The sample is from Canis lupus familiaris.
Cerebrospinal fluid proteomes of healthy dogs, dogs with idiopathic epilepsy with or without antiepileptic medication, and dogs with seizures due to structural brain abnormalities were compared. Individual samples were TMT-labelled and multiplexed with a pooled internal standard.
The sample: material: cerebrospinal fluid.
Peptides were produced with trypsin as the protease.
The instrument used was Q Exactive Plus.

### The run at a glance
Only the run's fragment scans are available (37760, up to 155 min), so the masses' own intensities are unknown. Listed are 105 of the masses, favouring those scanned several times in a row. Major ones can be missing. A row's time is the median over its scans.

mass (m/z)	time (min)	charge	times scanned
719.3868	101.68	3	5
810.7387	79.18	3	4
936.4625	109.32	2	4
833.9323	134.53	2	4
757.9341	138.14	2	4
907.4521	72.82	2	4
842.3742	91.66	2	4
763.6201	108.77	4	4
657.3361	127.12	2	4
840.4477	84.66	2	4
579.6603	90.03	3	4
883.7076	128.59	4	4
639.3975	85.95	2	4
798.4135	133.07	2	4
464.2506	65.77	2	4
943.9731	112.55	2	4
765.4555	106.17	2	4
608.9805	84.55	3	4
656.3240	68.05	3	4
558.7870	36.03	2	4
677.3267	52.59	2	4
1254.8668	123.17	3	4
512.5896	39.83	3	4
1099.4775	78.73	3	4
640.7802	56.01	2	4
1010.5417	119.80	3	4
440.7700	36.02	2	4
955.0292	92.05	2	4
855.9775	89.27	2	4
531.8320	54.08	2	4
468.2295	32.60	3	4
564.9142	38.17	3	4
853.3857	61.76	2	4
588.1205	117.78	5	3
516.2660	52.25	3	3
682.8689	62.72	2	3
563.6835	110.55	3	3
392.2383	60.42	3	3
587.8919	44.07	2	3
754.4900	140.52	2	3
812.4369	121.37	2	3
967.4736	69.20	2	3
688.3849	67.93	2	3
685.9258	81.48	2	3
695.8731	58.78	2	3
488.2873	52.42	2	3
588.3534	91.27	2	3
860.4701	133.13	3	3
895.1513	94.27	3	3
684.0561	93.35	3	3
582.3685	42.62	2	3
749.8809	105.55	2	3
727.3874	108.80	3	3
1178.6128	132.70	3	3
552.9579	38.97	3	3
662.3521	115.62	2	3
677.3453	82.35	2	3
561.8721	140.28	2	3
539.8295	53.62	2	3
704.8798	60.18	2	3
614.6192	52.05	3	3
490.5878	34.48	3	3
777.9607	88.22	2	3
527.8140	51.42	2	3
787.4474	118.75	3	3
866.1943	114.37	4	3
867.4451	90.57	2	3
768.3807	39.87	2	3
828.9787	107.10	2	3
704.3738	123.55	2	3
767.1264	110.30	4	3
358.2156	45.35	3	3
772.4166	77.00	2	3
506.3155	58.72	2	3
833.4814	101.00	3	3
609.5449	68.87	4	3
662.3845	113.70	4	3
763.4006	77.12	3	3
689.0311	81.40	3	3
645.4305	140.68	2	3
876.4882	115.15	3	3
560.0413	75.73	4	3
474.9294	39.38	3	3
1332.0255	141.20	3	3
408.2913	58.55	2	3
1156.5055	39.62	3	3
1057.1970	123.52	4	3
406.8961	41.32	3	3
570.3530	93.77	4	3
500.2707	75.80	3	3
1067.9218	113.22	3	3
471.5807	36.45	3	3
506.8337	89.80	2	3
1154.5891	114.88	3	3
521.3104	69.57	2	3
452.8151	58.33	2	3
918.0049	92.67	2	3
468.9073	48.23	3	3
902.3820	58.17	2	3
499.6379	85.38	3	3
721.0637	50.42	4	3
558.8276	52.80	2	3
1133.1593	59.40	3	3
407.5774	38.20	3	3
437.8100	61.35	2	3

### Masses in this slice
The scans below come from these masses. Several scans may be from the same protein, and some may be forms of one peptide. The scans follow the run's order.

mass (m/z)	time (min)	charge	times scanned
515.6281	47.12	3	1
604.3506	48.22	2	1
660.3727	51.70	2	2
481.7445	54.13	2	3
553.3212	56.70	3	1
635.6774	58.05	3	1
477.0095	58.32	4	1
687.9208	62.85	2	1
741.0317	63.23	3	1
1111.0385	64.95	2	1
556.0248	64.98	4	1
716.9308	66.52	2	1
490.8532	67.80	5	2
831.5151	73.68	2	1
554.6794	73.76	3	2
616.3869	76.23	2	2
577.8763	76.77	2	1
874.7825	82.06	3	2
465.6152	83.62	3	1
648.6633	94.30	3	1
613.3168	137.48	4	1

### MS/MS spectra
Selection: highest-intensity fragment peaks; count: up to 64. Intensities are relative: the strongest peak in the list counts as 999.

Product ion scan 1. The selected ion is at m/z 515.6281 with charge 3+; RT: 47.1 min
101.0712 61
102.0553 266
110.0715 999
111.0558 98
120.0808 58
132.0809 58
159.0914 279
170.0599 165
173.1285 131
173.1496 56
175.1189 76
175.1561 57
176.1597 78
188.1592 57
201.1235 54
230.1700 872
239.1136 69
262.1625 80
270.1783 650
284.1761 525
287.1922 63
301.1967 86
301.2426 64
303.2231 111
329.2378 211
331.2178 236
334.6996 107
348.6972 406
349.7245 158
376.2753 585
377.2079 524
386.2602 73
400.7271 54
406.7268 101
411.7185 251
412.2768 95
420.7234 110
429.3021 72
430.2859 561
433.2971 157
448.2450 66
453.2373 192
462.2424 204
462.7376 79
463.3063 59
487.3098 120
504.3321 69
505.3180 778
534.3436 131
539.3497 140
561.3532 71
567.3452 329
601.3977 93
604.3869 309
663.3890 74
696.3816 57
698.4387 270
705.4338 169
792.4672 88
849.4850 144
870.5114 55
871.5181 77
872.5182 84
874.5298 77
Top hit: [TMT6plex]-VTHEGSTVEK[TMT6plex] (high, 99%)
Peak identities:
* 110.0715 = imm H
* 230.1700 = tag ion
* 505.3180 = y2
* 376.2753 = y1
* 430.2859 = b2
* 284.1761 = b3^2
* 377.2079 = b5^2
* 348.6972 = b4^2
* 567.3452 = b3
* 604.3869 = y3
* 102.0553 = imm E
* 411.7185 = b6-H2O^2
* 329.2378 = b1
* 462.2424 = b7-H2O^2
* 705.4338 = y4
* 849.4850 = y6
* 539.3497 = a3
* 173.1285 = int TV-CO
* 487.3098 = y2-H2O
* 420.7234 = b6^2
* 412.2768 = b2-H2O
* 792.4672 = y5
* 239.1136 = int TH
* 301.2426 = a1
* 696.3816 = b4
* 201.1235 = int TV

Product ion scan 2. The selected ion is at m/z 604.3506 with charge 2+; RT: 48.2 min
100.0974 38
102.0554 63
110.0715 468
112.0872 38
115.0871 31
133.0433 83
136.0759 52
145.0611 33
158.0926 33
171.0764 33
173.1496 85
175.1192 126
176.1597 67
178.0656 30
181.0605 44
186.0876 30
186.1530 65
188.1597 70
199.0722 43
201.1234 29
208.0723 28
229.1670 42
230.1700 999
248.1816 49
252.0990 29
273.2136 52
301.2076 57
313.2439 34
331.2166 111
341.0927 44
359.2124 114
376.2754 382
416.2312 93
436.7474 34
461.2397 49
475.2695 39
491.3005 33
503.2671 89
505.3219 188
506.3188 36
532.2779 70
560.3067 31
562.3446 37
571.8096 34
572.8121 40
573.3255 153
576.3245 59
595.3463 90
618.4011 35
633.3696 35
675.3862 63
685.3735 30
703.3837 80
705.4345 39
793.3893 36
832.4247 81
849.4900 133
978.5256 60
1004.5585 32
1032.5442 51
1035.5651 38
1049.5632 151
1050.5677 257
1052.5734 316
Compared with scan 1, the neutral mass is about 337.18 Da lighter. Recurring here: scan 1's y1, y2, y4 and y6. Shifted by that mass: that scan's b4 to 359.2124 (b1 here).
Top hit: [TMT6plex]-EGSTVEK[TMT6plex] (fairly high, 90%)
Peak identities:
* 230.1700 = tag ion
* 376.2754 = y1
* 505.3219 = y2
* 849.4900 = y6
* 359.2124 = b1
* 331.2166 = a1
* 416.2312 = b2
* 595.3463 = parent-H2O^2
* 503.2671 = b3
* 832.4247 = b6
* 703.3837 = b5
* 675.3862 = a5
* 102.0554 = imm E
* 475.2695 = a3
* 705.4345 = y4
* 685.3735 = b5-H2O

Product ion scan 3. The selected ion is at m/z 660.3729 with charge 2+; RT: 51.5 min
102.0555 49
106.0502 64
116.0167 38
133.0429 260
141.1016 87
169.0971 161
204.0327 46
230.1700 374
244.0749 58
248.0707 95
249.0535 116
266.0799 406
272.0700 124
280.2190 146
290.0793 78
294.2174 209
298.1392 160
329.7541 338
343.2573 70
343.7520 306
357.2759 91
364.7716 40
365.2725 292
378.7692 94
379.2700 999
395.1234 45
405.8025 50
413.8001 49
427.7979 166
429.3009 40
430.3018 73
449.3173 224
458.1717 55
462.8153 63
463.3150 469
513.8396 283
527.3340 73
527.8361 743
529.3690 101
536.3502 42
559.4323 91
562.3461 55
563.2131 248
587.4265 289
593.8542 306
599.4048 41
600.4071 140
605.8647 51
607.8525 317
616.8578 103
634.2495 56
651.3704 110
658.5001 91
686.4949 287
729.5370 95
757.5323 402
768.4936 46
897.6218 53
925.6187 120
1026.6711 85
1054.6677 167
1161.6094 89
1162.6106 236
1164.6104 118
Top hit: [TMT6plex]-K[TMT6plex]VAPAEC[Carbamidomethyl]S (high, 99%)
Peak identities:
* 527.8361 = b6^2
* 463.3150 = b5^2
* 266.0799 = y2
* 757.5323 = b3
* 230.1700 = tag ion
* 607.8525 = b7^2
* 587.4265 = b1
* 686.4949 = b2
* 133.0429 = imm C(cam)
* 563.2131 = y5
* 1054.6677 = b6
* 427.7979 = b4^2
* 298.1392 = int PAE
* 925.6187 = b5
* 651.3704 = parent-H2O^2
* 248.0707 = y2-H2O
* 729.5370 = a3
* 658.5001 = a2
* 559.4323 = a1
* 1026.6711 = a6
* 106.0502 = y1
* 634.2495 = y6
* 458.1717 = int PAEC[Carbamidomethyl]
* 897.6218 = a5
* 102.0555 = imm E
* 395.1234 = y3

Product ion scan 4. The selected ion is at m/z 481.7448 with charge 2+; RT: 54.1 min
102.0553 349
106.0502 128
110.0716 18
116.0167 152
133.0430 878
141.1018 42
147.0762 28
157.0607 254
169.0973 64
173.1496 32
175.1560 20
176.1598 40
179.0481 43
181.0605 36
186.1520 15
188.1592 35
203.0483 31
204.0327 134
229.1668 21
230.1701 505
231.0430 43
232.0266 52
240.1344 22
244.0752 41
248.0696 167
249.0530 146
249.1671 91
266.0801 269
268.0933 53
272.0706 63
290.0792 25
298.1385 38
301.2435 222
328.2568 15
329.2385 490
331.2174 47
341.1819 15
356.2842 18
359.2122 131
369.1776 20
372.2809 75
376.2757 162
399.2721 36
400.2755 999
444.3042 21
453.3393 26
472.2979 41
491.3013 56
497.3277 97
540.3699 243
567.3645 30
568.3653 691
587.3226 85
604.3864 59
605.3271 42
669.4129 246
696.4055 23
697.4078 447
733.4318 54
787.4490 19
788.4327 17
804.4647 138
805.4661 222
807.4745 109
Against scan 3, the neutral mass is about 357.26 Da lighter. The peaks in common include that scan's y1 and y2. Moved by the same mass: that scan's b2 to 329.2385 (b1 here), b3 to 400.2755 (b2 here), b5 to 568.3653 (b4 here), b6 to 697.4078 (b5 here).
Top hit: [TMT6plex]-VAPAEC[Carbamidomethyl]S (high, 99%)
Peak identities:
* 400.2755 = b2
* 133.0430 = imm C(cam)
* 568.3653 = b4
* 230.1701 = tag ion
* 329.2385 = b1
* 697.4078 = b5
* 102.0553 = imm E
* 266.0801 = y2
* 669.4129 = a5
* 540.3699 = a4
* 301.2435 = a1
* 248.0696 = y2-H2O
* 106.0502 = y1
* 497.3277 = b3
* 372.2809 = a2
* 169.0973 = int AP
* 272.0706 = int EC[Carbamidomethyl]-H2O
* 141.1018 = int AP-CO
* 298.1385 = int PAE
* 290.0792 = int EC[Carbamidomethyl]
* 240.1344 = int APA
* 369.1776 = int APAE

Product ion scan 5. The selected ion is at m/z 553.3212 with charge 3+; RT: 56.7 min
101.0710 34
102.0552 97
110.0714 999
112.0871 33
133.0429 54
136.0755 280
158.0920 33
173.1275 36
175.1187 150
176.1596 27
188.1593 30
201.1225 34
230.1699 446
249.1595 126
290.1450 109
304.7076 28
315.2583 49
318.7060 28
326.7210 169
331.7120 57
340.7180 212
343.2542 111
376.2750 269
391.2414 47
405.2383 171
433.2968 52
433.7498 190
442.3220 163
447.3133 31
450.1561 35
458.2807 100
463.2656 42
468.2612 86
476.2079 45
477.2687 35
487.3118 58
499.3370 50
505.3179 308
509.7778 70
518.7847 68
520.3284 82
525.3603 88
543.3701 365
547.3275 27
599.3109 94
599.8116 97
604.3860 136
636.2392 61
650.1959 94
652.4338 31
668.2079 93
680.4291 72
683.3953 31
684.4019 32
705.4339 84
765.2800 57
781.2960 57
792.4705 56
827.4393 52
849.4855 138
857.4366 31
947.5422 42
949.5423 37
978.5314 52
Against scan 1, the neutral mass is about 113.08 Da heavier. Shared peaks include scan 1's y1, y2, y3, y4, y5 and y6. Moved by the same mass, divided by the ion's charge: scan 1's b1 to 442.3220 (b2 here), b2 to 543.3701 (b3 here), b3 to 680.4291 (b4 here), b3^2 to 340.7180 (b4^2 here), b4^2 to 405.2383 (b5^2 here).
Top hit: [TMT6plex]-LVTHEGSTVEK[TMT6plex] (high, 99%)
Peak identities:
* 110.0714 = imm H
* 230.1699 = tag ion
* 543.3701 = b3
* 505.3179 = y2
* 376.2750 = y1
* 340.7180 = b4^2
* 433.7498 = b6^2
* 405.2383 = b5^2
* 442.3220 = b2
* 849.4855 = y6
* 604.3860 = y3
* 343.2542 = b1
* 599.8116 = y9-H2O^2
* 102.0552 = imm E
* 525.3603 = b3-H2O
* 468.2612 = b7-H2O^2
* 705.4339 = y4
* 680.4291 = b4
* 518.7847 = b8-H2O^2
* 487.3118 = y2-H2O
* 331.7120 = b4-H2O^2
* 792.4705 = y5
* 978.5314 = y7
* 315.2583 = a1
* 173.1275 = int VT-CO
* 477.2687 = b7^2
* 201.1225 = int VT
* 652.4338 = a4

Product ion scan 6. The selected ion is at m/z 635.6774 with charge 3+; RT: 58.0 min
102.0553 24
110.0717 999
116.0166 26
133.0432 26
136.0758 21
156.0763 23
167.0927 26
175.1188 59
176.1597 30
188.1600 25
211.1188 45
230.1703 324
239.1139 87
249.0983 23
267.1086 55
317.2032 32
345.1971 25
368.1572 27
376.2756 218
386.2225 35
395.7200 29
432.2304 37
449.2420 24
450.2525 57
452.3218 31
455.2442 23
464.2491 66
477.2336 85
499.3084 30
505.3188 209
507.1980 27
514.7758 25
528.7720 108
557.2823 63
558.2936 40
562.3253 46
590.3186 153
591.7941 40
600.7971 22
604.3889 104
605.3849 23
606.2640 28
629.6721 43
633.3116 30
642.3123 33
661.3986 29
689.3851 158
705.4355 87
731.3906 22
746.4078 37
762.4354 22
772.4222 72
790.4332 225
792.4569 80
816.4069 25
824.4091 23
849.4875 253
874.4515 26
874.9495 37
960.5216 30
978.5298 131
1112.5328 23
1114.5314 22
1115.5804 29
Against scan 5, this peptide measures about 247.07 Da heavier. The peaks in common include scan 5's y1, y2, y3, y4, y6 and y7. Moved by the same mass, divided by the ion's charge: scan 5's b1 to 590.3186 (b3 here), b2 to 689.3851 (b4 here), b3 to 790.4332 (b5 here), b4^2 to 464.2491 (b6^2 here), b5^2 to 528.7720 (b7^2 here).
Top hit: [TMT6plex]-SC[Carbamidomethyl]LVTHEGSTVEK[TMT6plex] (high, 99%)
Peak identities:
* 110.0717 = imm H
* 230.1703 = tag ion
* 849.4875 = y6
* 790.4332 = b5
* 376.2756 = y1
* 505.3188 = y2
* 689.3851 = b4
* 590.3186 = b3
* 978.5298 = y7
* 528.7720 = b7^2
* 604.3889 = y3
* 239.1139 = int TH
* 705.4355 = y4
* 477.2336 = b2
* 772.4222 = b5-H2O
* 464.2491 = b6^2
* 557.2823 = b8^2
* 267.1086 = int HE
* 562.3253 = a3
* 211.1188 = int TH-CO
* 629.6721 = parent-H2O^3
* 558.2936 = y8^2
* 591.7941 = b9-H2O^2
* 642.3123 = b10-H2O^2
* 317.2032 = b1
* 960.5216 = y7-H2O
* 1115.5804 = y8
* 368.1572 = int THE
* 133.0432 = imm C(cam)
* 449.2420 = a2
* 102.0553 = imm E
* 455.2442 = b6-H2O^2
* 249.0983 = int HE-H2O
* 600.7971 = b9^2
* 762.4354 = a5

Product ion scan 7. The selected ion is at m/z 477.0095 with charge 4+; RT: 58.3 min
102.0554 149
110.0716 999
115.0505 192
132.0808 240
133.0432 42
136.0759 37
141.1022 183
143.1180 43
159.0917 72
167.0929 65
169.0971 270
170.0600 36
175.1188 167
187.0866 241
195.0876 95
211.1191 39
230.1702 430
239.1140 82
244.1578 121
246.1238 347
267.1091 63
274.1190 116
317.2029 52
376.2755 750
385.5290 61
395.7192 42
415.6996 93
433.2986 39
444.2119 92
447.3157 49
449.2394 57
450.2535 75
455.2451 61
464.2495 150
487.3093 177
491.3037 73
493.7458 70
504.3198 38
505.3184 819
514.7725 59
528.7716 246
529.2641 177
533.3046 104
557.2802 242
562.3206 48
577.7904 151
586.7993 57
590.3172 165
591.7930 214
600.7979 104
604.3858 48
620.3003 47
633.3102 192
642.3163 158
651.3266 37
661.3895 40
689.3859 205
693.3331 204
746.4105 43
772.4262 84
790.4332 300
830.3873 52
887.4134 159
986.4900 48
The same neutral mass as scan 6, in a different charge state and at about the same time. Recurring here: that scan's b5, b6^2, b7^2, b8^2, b9^2, y1, y2 and y3.
Top hit: [TMT6plex]-SC[Carbamidomethyl]LVTHEGSTVEK[TMT6plex] (high, 99%)
Peak identities:
* 110.0716 = imm H
* 505.3184 = y2
* 376.2755 = y1
* 230.1702 = tag ion
* 790.4332 = b5
* 528.7716 = b7^2
* 557.2802 = b8^2
* 591.7930 = b9-H2O^2
* 689.3859 = b4
* 487.3093 = y2-H2O
* 590.3172 = b3
* 642.3163 = b10-H2O^2
* 464.2495 = b6^2
* 102.0554 = imm E
* 244.1578 = y2-H2O^2
* 600.7979 = b9^2
* 772.4262 = b5-H2O
* 239.1140 = int TH
* 267.1091 = int HE
* 455.2451 = b6-H2O^2
* 449.2394 = a2
* 317.2029 = b1
* 562.3206 = a3
* 604.3858 = y3
* 133.0432 = imm C(cam)
* 661.3895 = a4
* 211.1191 = int TH-CO
* 651.3266 = b10^2

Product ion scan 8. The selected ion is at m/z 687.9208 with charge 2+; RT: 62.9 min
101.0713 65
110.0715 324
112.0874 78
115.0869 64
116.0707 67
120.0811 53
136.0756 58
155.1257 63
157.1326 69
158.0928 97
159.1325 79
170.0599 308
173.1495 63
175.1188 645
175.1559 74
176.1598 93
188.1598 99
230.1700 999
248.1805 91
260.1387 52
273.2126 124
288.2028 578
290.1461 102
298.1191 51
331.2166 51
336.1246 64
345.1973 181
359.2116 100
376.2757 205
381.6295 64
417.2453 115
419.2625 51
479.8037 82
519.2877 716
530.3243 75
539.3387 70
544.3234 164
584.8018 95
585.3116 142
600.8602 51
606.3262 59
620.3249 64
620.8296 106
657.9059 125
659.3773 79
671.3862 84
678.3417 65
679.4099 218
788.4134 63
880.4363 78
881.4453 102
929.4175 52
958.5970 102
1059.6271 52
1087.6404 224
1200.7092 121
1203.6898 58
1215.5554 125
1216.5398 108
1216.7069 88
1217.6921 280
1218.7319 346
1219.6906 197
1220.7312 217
Top hit: [TMT6plex]-K[TMT6plex]ELEELR (low, 55%); or another sequence or form (low, 45%)
Peak identities:
* 230.1700 = tag ion
* 175.1188 = y1
* 288.2028 = y2
* 1087.6404 = b5
* 679.4099 = parent-NH3^2
* 544.3234 = b5^2
* 417.2453 = y3
* 958.5970 = b4
* 158.0928 = y1-NH3
* 479.8037 = b4^2
* 659.3773 = y5
* 112.0874 = imm R-NH3
* 788.4134 = y6
* 600.8602 = b6^2

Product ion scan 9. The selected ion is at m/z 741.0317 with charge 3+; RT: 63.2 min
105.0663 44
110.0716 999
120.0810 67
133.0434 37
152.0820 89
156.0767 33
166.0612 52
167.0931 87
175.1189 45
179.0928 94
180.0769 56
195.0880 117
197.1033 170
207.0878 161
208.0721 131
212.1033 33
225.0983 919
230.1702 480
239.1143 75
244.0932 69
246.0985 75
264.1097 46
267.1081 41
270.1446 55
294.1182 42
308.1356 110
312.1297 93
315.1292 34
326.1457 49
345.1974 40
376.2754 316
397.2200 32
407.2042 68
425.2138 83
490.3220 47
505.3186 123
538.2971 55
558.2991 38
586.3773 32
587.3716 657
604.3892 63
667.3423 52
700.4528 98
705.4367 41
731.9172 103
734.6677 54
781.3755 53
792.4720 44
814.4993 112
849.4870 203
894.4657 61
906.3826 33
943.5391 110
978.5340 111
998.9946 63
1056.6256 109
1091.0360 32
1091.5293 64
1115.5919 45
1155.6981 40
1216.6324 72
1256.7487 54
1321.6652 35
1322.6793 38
Against scan 6, this peptide measures about 316.06 Da heavier. Shared peaks include scan 6's y1, y2, y3, y4, y6, y7, y8 and y8^2. Moved by the same mass: scan 6's b3 to 906.3826 (b8 here).
Top hit: SHSSFSC[Carbamidomethyl]LVTHEGSTVEK[TMT6plex] (high, 99%)
Peak identities:
* 110.0716 = imm H
* 225.0983 = b2
* 230.1702 = tag ion
* 376.2754 = y1
* 849.4870 = y6
* 197.1033 = a2
* 207.0878 = b2-H2O
* 505.3186 = y2
* 978.5340 = y7
* 308.1356 = b6-H2O^2
* 312.1297 = b3
* 239.1143 = int TH
* 1216.6324 = y9
* 120.0810 = imm F
* 604.3892 = y3
* 998.9946 = y16^2
* 1115.5919 = y8
* 792.4720 = y5
* 294.1182 = b3-H2O
* 267.1081 = int HE
* 705.4367 = y4
* 558.2991 = y8^2
* 133.0434 = imm C(cam)
* 906.3826 = b8
* 586.3773 = y3-H2O

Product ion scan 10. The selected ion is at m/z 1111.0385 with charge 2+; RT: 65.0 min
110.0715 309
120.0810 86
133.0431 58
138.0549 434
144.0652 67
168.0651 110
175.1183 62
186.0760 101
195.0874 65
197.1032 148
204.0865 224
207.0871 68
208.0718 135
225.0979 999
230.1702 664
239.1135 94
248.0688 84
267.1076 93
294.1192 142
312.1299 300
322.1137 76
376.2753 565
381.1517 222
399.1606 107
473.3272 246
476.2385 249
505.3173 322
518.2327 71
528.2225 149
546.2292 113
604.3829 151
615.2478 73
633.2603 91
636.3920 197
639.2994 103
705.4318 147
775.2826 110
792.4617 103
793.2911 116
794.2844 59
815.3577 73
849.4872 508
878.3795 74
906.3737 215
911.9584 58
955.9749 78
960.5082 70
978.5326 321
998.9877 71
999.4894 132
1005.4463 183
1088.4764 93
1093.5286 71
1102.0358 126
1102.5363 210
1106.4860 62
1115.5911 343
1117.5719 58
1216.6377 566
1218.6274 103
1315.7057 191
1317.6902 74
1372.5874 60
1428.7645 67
The same neutral mass as scan 9, in a different charge state, but 2 min later. The peaks in common include scan 9's y3, y4, y5, y6, y7, y8, y9 and y16^2.
Top hit: SHSSFSC[Carbamidomethyl]LVTHEGSTVEK[TMT6plex] (high, 99%)
Peak identities:
* 225.0979 = b2
* 230.1702 = tag ion
* 1216.6377 = y9
* 376.2753 = y1
* 849.4872 = y6
* 1115.5911 = y8
* 505.3173 = y2
* 978.5326 = y7
* 110.0715 = imm H
* 312.1299 = b3
* 381.1517 = b4-H2O
* 906.3737 = b8
* 1102.5363 = parent-NH3^2
* 1315.7057 = y10
* 1005.4463 = b9
* 604.3829 = y3
* 528.2225 = b5-H2O
* 197.1032 = a2
* 705.4318 = y4
* 294.1192 = b3-H2O
* 999.4894 = y16^2 iso1
* 1102.0358 = parent-H2O^2
* 793.2911 = b7
* 546.2292 = b5
* 775.2826 = b7-H2O
* 399.1606 = b4
* 792.4617 = y5
* 239.1135 = int TH
* 1088.4764 = b10-H2O
* 267.1076 = int HE
* 633.2603 = b6
* 120.0810 = imm F
* 248.0688 = int SC[Carbamidomethyl]
* 878.3795 = a8
* 615.2478 = b6-H2O
* 998.9877 = y16^2
* 518.2327 = a5
* 960.5082 = y7-H2O
* 207.0871 = b2-H2O
* 1428.7645 = y11
* 1106.4860 = b10
* 1372.5874 = b12
* 133.0431 = imm C(cam)
* 911.9584 = y14^2

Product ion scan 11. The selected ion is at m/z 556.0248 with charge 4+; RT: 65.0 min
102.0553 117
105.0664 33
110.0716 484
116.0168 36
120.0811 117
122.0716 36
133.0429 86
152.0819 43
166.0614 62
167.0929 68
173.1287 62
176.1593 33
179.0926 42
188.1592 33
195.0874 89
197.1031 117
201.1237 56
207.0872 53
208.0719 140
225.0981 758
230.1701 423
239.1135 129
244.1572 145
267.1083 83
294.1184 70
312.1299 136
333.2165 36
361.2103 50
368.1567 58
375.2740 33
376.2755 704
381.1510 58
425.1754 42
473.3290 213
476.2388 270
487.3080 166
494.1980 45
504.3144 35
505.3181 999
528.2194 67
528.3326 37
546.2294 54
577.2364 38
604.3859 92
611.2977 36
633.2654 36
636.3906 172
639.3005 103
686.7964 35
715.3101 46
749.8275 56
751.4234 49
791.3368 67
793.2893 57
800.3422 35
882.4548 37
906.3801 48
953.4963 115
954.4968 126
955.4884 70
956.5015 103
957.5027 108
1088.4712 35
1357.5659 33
The same neutral mass as scan 9, at another charge, but 2 min later. The peaks in common include that scan's b2, b3, b8, y1, y2 and y3.
Top hit: SHSSFSC[Carbamidomethyl]LVTHEGSTVEK[TMT6plex] (high, 99%)
Peak identities:
* 505.3181 = y2
* 225.0981 = b2
* 376.2755 = y1
* 110.0716 = imm H
* 230.1701 = tag ion
* 487.3080 = y2-H2O
* 244.1572 = y2-H2O^2
* 312.1299 = b3
* 239.1135 = int TH
* 102.0553 = imm E
* 120.0811 = imm F
* 197.1031 = a2
* 604.3859 = y3
* 133.0429 = imm C(cam)
* 267.1083 = int HE
* 955.4884 = y15^2
* 294.1184 = b3-H2O
* 528.2194 = b5-H2O
* 173.1287 = int VT-CO
* 368.1567 = int THE
* 381.1510 = b4-H2O
* 793.2893 = b7
* 201.1237 = int VT
* 749.8275 = b14-H2O^2
* 546.2294 = b5
* 207.0872 = b2-H2O
* 906.3801 = b8
* 715.3101 = b13^2
* 425.1754 = int THEG
* 633.2654 = b6
* 1088.4712 = b10-H2O
* 686.7964 = b12^2
* 800.3422 = b15-H2O^2

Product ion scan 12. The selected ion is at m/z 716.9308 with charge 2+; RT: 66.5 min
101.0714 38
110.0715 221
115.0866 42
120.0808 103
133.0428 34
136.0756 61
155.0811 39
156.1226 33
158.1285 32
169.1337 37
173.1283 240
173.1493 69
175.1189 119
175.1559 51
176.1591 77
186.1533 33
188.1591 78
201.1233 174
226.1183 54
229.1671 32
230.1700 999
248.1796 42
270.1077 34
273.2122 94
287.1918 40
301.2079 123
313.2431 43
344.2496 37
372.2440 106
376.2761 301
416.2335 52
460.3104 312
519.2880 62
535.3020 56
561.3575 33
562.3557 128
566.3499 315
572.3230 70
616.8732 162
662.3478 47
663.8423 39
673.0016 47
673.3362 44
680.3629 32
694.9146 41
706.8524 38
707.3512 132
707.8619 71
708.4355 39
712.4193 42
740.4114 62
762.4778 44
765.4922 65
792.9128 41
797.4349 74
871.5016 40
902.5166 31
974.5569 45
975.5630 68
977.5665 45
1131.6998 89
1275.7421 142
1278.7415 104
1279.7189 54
Top hit: SLTPDK[TMT6plex]WK[TMT6plex] (fairly high, 95%)
Peak identities:
* 230.1700 = tag ion
* 566.3499 = y5^2
* 376.2761 = y1
* 173.1283 = a2
* 201.1233 = b2
* 616.8732 = y6^2
* 562.3557 = y2
* 1131.6998 = y5
* 871.5016 = b6

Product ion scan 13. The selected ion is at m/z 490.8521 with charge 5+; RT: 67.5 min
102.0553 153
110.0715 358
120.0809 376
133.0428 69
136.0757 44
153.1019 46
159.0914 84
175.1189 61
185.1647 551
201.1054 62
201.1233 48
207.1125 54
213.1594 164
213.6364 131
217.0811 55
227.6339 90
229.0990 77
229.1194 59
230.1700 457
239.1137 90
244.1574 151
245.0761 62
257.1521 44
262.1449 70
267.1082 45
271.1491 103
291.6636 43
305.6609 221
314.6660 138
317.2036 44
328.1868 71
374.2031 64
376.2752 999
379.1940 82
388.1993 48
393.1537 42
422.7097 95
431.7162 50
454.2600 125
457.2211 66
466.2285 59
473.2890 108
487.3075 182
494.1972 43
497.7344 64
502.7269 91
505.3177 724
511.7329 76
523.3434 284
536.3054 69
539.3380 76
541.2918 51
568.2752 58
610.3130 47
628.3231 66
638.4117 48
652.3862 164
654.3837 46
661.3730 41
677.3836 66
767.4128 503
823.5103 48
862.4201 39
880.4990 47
Against scan 9, this peptide measures about 229.15 Da heavier. Shared peaks include scan 9's y1 and y2. Moved by the same mass: that scan's b2 to 454.2600, b3 to 541.2918.
Top hit: [TMT6plex]-SHSSFSC[Carbamidomethyl]LVTHEGSTVEK[TMT6plex] (high, 99%)
Peak identities:
* 376.2752 = y1
* 505.3177 = y2
* 185.1647 = int LV-CO
* 230.1700 = tag ion
* 120.0809 = imm F
* 110.0715 = imm H
* 305.6609 = b4-H2O^2
* 487.3075 = y2-H2O
* 213.1594 = int LV
* 102.0553 = imm E
* 244.1574 = y2-H2O^2
* 314.6660 = b4^2
* 454.2600 = b2
* 271.1491 = b3^2
* 422.7097 = b6-H2O^2
* 502.7269 = b7-H2O^2
* 227.6339 = b2^2
* 239.1137 = int TH
* 379.1940 = b5-H2O^2
* 511.7329 = b7^2
* 262.1449 = b3-H2O^2
* 133.0428 = imm C(cam)
* 628.3231 = b4
* 229.1194 = int VE
* 568.2752 = b8^2
* 541.2918 = b3
* 431.7162 = b6^2
* 201.1233 = int VT
* 388.1993 = b5^2
* 610.3130 = b4-H2O
* 267.1082 = int HE
* 317.2036 = b1
* 862.4201 = b6

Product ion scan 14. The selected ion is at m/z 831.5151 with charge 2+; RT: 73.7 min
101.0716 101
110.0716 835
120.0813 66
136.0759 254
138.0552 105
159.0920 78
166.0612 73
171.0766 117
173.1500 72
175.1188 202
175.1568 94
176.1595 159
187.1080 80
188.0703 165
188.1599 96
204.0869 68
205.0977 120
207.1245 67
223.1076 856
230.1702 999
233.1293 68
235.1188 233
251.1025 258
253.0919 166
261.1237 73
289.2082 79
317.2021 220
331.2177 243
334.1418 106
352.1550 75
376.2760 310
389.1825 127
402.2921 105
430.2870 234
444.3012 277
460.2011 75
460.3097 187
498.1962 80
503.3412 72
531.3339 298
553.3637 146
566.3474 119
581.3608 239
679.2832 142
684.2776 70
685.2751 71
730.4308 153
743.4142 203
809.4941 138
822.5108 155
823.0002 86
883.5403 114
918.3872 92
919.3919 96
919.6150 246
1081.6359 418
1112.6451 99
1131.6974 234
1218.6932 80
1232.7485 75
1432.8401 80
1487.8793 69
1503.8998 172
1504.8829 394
Relative to scan 12, the neutral mass is about 229.17 Da heavier. Recurring here: scan 12's y1, y5 and y5^2. Shifted by that mass: that scan's b2 to 430.2870.
Top hit: [TMT6plex]-SLTPDK[TMT6plex]WK[TMT6plex] (fairly high, 95%)
Peak identities:
* 230.1702 = tag ion
* 376.2760 = y1
* 531.3339 = b3
* 919.6150 = y3
* 430.2870 = b2
* 1131.6974 = y5
* 317.2021 = b1
* 743.4142 = b5
* 822.5108 = parent-H2O^2
* 566.3474 = y5^2
* 402.2921 = a2
* 823.0002 = parent-NH3^2
* 289.2082 = a1
* 159.0920 = imm W
* 1232.7485 = y6
* 503.3412 = a3

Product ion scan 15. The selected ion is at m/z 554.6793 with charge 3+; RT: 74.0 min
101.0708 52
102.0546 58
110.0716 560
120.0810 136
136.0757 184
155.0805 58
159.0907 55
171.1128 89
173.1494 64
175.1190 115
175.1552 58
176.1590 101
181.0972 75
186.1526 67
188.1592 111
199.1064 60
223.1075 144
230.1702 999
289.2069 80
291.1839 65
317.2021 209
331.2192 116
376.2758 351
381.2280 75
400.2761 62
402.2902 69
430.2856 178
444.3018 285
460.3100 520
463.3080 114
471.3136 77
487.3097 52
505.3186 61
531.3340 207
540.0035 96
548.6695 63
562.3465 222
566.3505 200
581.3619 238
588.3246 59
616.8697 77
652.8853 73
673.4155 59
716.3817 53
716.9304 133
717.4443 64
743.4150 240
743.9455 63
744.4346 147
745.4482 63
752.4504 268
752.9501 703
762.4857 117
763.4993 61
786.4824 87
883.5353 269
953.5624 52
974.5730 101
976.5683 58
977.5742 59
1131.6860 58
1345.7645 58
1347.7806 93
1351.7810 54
The same neutral mass as scan 14, in a different charge state and at about the same time. Shared peaks include that scan's b1, b2, b3, b5, y1, y5 and y5^2.
Top hit: [TMT6plex]-SLTPDK[TMT6plex]WK[TMT6plex] (high, 99%)
Peak identities:
* 230.1702 = tag ion
* 460.3100 = y3^2
* 376.2758 = y1
* 743.4150 = b5
* 317.2021 = b1
* 531.3340 = b3
* 566.3505 = y5^2
* 430.2856 = b2
* 289.2069 = a1
* 616.8697 = y6^2
* 402.2902 = a2
* 548.6695 = parent-H2O^3
* 673.4155 = y7^2
* 1131.6860 = y5
* 159.0907 = imm W

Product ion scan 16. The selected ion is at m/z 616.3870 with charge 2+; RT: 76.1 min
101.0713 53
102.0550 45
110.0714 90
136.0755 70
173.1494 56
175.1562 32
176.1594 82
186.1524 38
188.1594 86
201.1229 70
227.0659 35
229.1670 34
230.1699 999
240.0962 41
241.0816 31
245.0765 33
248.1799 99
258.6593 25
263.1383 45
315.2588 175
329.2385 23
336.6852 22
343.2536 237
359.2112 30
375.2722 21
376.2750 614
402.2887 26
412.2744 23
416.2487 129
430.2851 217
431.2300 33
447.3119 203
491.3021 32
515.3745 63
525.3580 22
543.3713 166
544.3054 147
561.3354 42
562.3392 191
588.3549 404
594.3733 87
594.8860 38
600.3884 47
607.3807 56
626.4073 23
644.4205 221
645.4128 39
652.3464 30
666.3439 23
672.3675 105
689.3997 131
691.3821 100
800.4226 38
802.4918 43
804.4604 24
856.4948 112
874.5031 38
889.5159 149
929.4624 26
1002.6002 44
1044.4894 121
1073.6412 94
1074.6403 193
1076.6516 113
Top hit: [TMT6plex]-LSLTPDK[TMT6plex] (high, 99%)
Peak identities:
* 230.1699 = tag ion
* 376.2750 = y1
* 588.3549 = y3
* 343.2536 = b1
* 644.4205 = b4
* 430.2851 = b2
* 315.2588 = a1
* 543.3713 = b3
* 889.5159 = y6
* 689.3997 = y4
* 856.4948 = b6
* 672.3675 = y4-NH3
* 201.1229 = int SL
* 515.3745 = a3
* 607.3807 = parent-H2O^2
* 802.4918 = y5
* 491.3021 = y2
* 402.2887 = a2
* 626.4073 = b4-H2O
* 412.2744 = b2-H2O
* 525.3580 = b3-H2O

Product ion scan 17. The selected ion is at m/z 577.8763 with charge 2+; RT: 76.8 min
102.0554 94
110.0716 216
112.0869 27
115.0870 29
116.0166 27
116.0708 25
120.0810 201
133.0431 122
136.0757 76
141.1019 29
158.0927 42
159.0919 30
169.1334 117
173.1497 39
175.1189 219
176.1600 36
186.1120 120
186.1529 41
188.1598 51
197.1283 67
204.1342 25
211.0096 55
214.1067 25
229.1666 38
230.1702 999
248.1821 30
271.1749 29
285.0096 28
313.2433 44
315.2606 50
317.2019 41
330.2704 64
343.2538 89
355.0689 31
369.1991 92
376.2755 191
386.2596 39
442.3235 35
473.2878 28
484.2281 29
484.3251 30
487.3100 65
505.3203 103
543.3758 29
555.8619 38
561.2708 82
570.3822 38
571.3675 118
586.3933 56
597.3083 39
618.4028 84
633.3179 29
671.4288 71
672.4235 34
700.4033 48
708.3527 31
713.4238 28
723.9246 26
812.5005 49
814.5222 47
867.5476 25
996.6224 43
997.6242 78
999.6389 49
Top hit: [TMT6plex]-LVQTPVLR (fairly high, 90%)
Peak identities:
* 230.1702 = tag ion
* 175.1189 = y1
* 343.2538 = b1
* 671.4288 = b4
* 315.2606 = a1
* 812.5005 = y7
* 158.0927 = y1-NH3
* 570.3822 = b3
* 442.3235 = b2
* 484.3251 = y4
* 271.1749 = y2-NH3
* 713.4238 = y6
* 112.0869 = imm R-NH3
* 867.5476 = b6

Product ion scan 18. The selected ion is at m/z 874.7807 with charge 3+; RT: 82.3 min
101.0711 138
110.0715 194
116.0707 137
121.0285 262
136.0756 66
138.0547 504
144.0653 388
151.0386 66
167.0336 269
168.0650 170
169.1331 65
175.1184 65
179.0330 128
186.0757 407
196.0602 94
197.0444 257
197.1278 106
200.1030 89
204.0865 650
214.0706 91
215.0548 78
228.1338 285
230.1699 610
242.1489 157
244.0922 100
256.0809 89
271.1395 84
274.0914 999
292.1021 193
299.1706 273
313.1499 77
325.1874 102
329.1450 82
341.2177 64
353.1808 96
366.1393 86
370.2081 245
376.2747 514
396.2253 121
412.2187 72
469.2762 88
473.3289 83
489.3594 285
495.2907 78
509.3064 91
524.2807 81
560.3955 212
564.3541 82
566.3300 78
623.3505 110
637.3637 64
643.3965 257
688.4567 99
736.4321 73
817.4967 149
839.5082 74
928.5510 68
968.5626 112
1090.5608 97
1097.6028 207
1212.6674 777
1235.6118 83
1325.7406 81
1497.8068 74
Top hit: unknown

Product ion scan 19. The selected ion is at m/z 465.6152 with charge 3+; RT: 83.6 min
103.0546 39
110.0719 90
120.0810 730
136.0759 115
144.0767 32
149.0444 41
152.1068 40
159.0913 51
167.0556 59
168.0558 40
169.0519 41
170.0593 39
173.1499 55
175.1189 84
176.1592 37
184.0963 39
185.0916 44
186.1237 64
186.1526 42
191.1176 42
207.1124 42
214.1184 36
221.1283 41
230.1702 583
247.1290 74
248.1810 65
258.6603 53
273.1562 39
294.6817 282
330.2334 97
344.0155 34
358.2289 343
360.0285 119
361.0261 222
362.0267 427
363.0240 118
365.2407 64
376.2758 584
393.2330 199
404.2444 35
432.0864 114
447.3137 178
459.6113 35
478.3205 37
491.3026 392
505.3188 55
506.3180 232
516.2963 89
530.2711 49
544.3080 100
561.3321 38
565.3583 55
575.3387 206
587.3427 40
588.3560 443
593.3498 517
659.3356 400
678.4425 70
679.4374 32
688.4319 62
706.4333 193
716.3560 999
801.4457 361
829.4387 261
Against scan 16, the neutral mass is about 163.06 Da heavier. The peaks in common include that scan's y1, y2 and y3. Shifted by that mass: that scan's b1 to 506.3180 (b2 here), b2 to 593.3498 (b3 here), b3 to 706.4333 (b4 here).
Top hit: [TMT6plex]-YLSLTPDK[TMT6plex] (high, 99%)
Peak identities:
* 376.2758 = y1
* 230.1702 = tag ion
* 593.3498 = b3
* 588.3560 = y3
* 491.3026 = y2
* 294.6817 = y3^2
* 506.3180 = b2
* 575.3387 = b3-H2O
* 393.2330 = b1
* 706.4333 = b4
* 136.0759 = imm Y
* 678.4425 = a4
* 365.2407 = a1
* 565.3583 = a3
* 478.3205 = a2
* 459.6113 = parent-H2O^3

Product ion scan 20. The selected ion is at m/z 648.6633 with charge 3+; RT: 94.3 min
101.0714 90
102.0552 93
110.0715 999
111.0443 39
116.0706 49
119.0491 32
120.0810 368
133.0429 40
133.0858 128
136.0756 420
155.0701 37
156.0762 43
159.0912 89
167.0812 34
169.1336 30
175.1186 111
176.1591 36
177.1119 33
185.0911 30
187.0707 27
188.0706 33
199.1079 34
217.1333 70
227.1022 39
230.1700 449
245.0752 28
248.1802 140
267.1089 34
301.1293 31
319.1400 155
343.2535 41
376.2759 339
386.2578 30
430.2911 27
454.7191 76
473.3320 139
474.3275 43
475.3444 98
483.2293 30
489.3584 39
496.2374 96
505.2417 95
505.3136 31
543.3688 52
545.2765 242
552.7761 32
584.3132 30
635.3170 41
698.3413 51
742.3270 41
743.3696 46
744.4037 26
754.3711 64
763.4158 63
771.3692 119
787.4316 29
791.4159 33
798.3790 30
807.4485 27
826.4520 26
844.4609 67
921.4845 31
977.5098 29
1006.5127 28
Top hit: not identified

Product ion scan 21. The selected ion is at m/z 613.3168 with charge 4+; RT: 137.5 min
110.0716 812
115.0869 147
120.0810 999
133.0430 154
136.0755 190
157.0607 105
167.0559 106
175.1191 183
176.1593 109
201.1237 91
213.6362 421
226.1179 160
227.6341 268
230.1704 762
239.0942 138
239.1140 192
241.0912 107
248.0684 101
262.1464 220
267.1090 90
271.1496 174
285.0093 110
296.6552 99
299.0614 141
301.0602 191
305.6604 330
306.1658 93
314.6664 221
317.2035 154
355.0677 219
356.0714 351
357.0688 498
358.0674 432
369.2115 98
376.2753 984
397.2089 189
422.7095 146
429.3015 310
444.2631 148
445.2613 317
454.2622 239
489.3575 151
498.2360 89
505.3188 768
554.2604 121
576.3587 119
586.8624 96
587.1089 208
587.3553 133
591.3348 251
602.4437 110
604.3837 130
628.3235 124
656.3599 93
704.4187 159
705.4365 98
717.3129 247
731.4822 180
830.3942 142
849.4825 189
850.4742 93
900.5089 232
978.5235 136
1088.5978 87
Same neutral mass as scan 13, in a different charge state, but 70 min later. Recurring here: scan 13's b1, b2, b2^2, b3^2, b4, b4^2, y1 and y2.
Top hit: [TMT6plex]-SHSSFSC[Carbamidomethyl]LVTHEGSTVEK[TMT6plex] (high, 99%)
Peak identities:
* 120.0810 = imm F
* 376.2753 = y1
* 110.0716 = imm H
* 505.3188 = y2
* 230.1704 = tag ion
* 305.6604 = b4-H2O^2
* 227.6341 = b2^2
* 454.2622 = b2
* 314.6664 = b4^2
* 262.1464 = b3-H2O^2
* 239.1140 = int TH
* 849.4825 = y6
* 271.1496 = b3^2
* 133.0430 = imm C(cam)
* 317.2035 = b1
* 422.7095 = b6-H2O^2
* 978.5235 = y7
* 587.3553 = y3-NH3
* 604.3837 = y3
* 628.3235 = b4
* 248.0684 = int SC[Carbamidomethyl]
* 705.4365 = y4
* 201.1237 = int VT
* 267.1090 = int HE

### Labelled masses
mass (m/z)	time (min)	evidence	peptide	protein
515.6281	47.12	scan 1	[TMT6plex]-VTHEGSTVEK[TMT6plex]	Ig-like domain-containing protein (A0A8C0P0U2)
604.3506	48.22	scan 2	[TMT6plex]-EGSTVEK[TMT6plex]	Ig-like domain-containing protein (A0A8C0P0U2)
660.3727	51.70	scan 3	[TMT6plex]-K[TMT6plex]VAPAEC[Carbamidomethyl]S	Ig-like domain-containing protein (A0A8C0P0U2)
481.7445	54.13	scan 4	[TMT6plex]-VAPAEC[Carbamidomethyl]S	Ig-like domain-containing protein (A0A8C0P0U2)
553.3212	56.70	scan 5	[TMT6plex]-LVTHEGSTVEK[TMT6plex]	Ig-like domain-containing protein (A0A8C0P0U2)
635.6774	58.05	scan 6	[TMT6plex]-SC[Carbamidomethyl]LVTHEGSTVEK[TMT6plex]	Ig-like domain-containing protein (A0A8C0P0U2)
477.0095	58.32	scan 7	[TMT6plex]-SC[Carbamidomethyl]LVTHEGSTVEK[TMT6plex]	Ig-like domain-containing protein (A0A8C0P0U2)
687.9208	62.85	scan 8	[TMT6plex]-K[TMT6plex]ELEELR (uncertain)	-
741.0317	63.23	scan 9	SHSSFSC[Carbamidomethyl]LVTHEGSTVEK[TMT6plex]	Ig-like domain-containing protein (A0A8C0P0U2)
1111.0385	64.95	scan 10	SHSSFSC[Carbamidomethyl]LVTHEGSTVEK[TMT6plex]	Ig-like domain-containing protein (A0A8C0P0U2)
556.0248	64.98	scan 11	SHSSFSC[Carbamidomethyl]LVTHEGSTVEK[TMT6plex]	Ig-like domain-containing protein (A0A8C0P0U2)
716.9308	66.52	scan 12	SLTPDK[TMT6plex]WK[TMT6plex]	Ig-like domain-containing protein (A0A8C0P0U2)
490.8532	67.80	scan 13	[TMT6plex]-SHSSFSC[Carbamidomethyl]LVTHEGSTVEK[TMT6plex]	Ig-like domain-containing protein (A0A8C0P0U2)
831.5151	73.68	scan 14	[TMT6plex]-SLTPDK[TMT6plex]WK[TMT6plex]	Ig-like domain-containing protein (A0A8C0P0U2)
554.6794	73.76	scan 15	[TMT6plex]-SLTPDK[TMT6plex]WK[TMT6plex]	Ig-like domain-containing protein (A0A8C0P0U2)
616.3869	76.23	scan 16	[TMT6plex]-LSLTPDK[TMT6plex]	Ig-like domain-containing protein (A0A8C0P0U2)
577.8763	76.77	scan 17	[TMT6plex]-LVQTPVLR	Cadherin EGF LAG seven-pass G-type receptor 2 (A0A8C0NDI5)
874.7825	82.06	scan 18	unlabelled	-
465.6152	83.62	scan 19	[TMT6plex]-YLSLTPDK[TMT6plex]	Ig-like domain-containing protein (A0A8C0P0U2)
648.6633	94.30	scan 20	unlabelled	-
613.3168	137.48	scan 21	[TMT6plex]-SHSSFSC[Carbamidomethyl]LVTHEGSTVEK[TMT6plex]	Ig-like domain-containing protein (A0A8C0P0U2)

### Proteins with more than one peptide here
- Scans 1, 2, 3, 4, 5, 6, 7, 9, 10, 11, 12, 13, 14, 15, 16, 19 and 21: 10 peptides of Ig-like domain-containing protein (A0A8C0P0U2). These scans cover residues 192-227 of its 227 residues.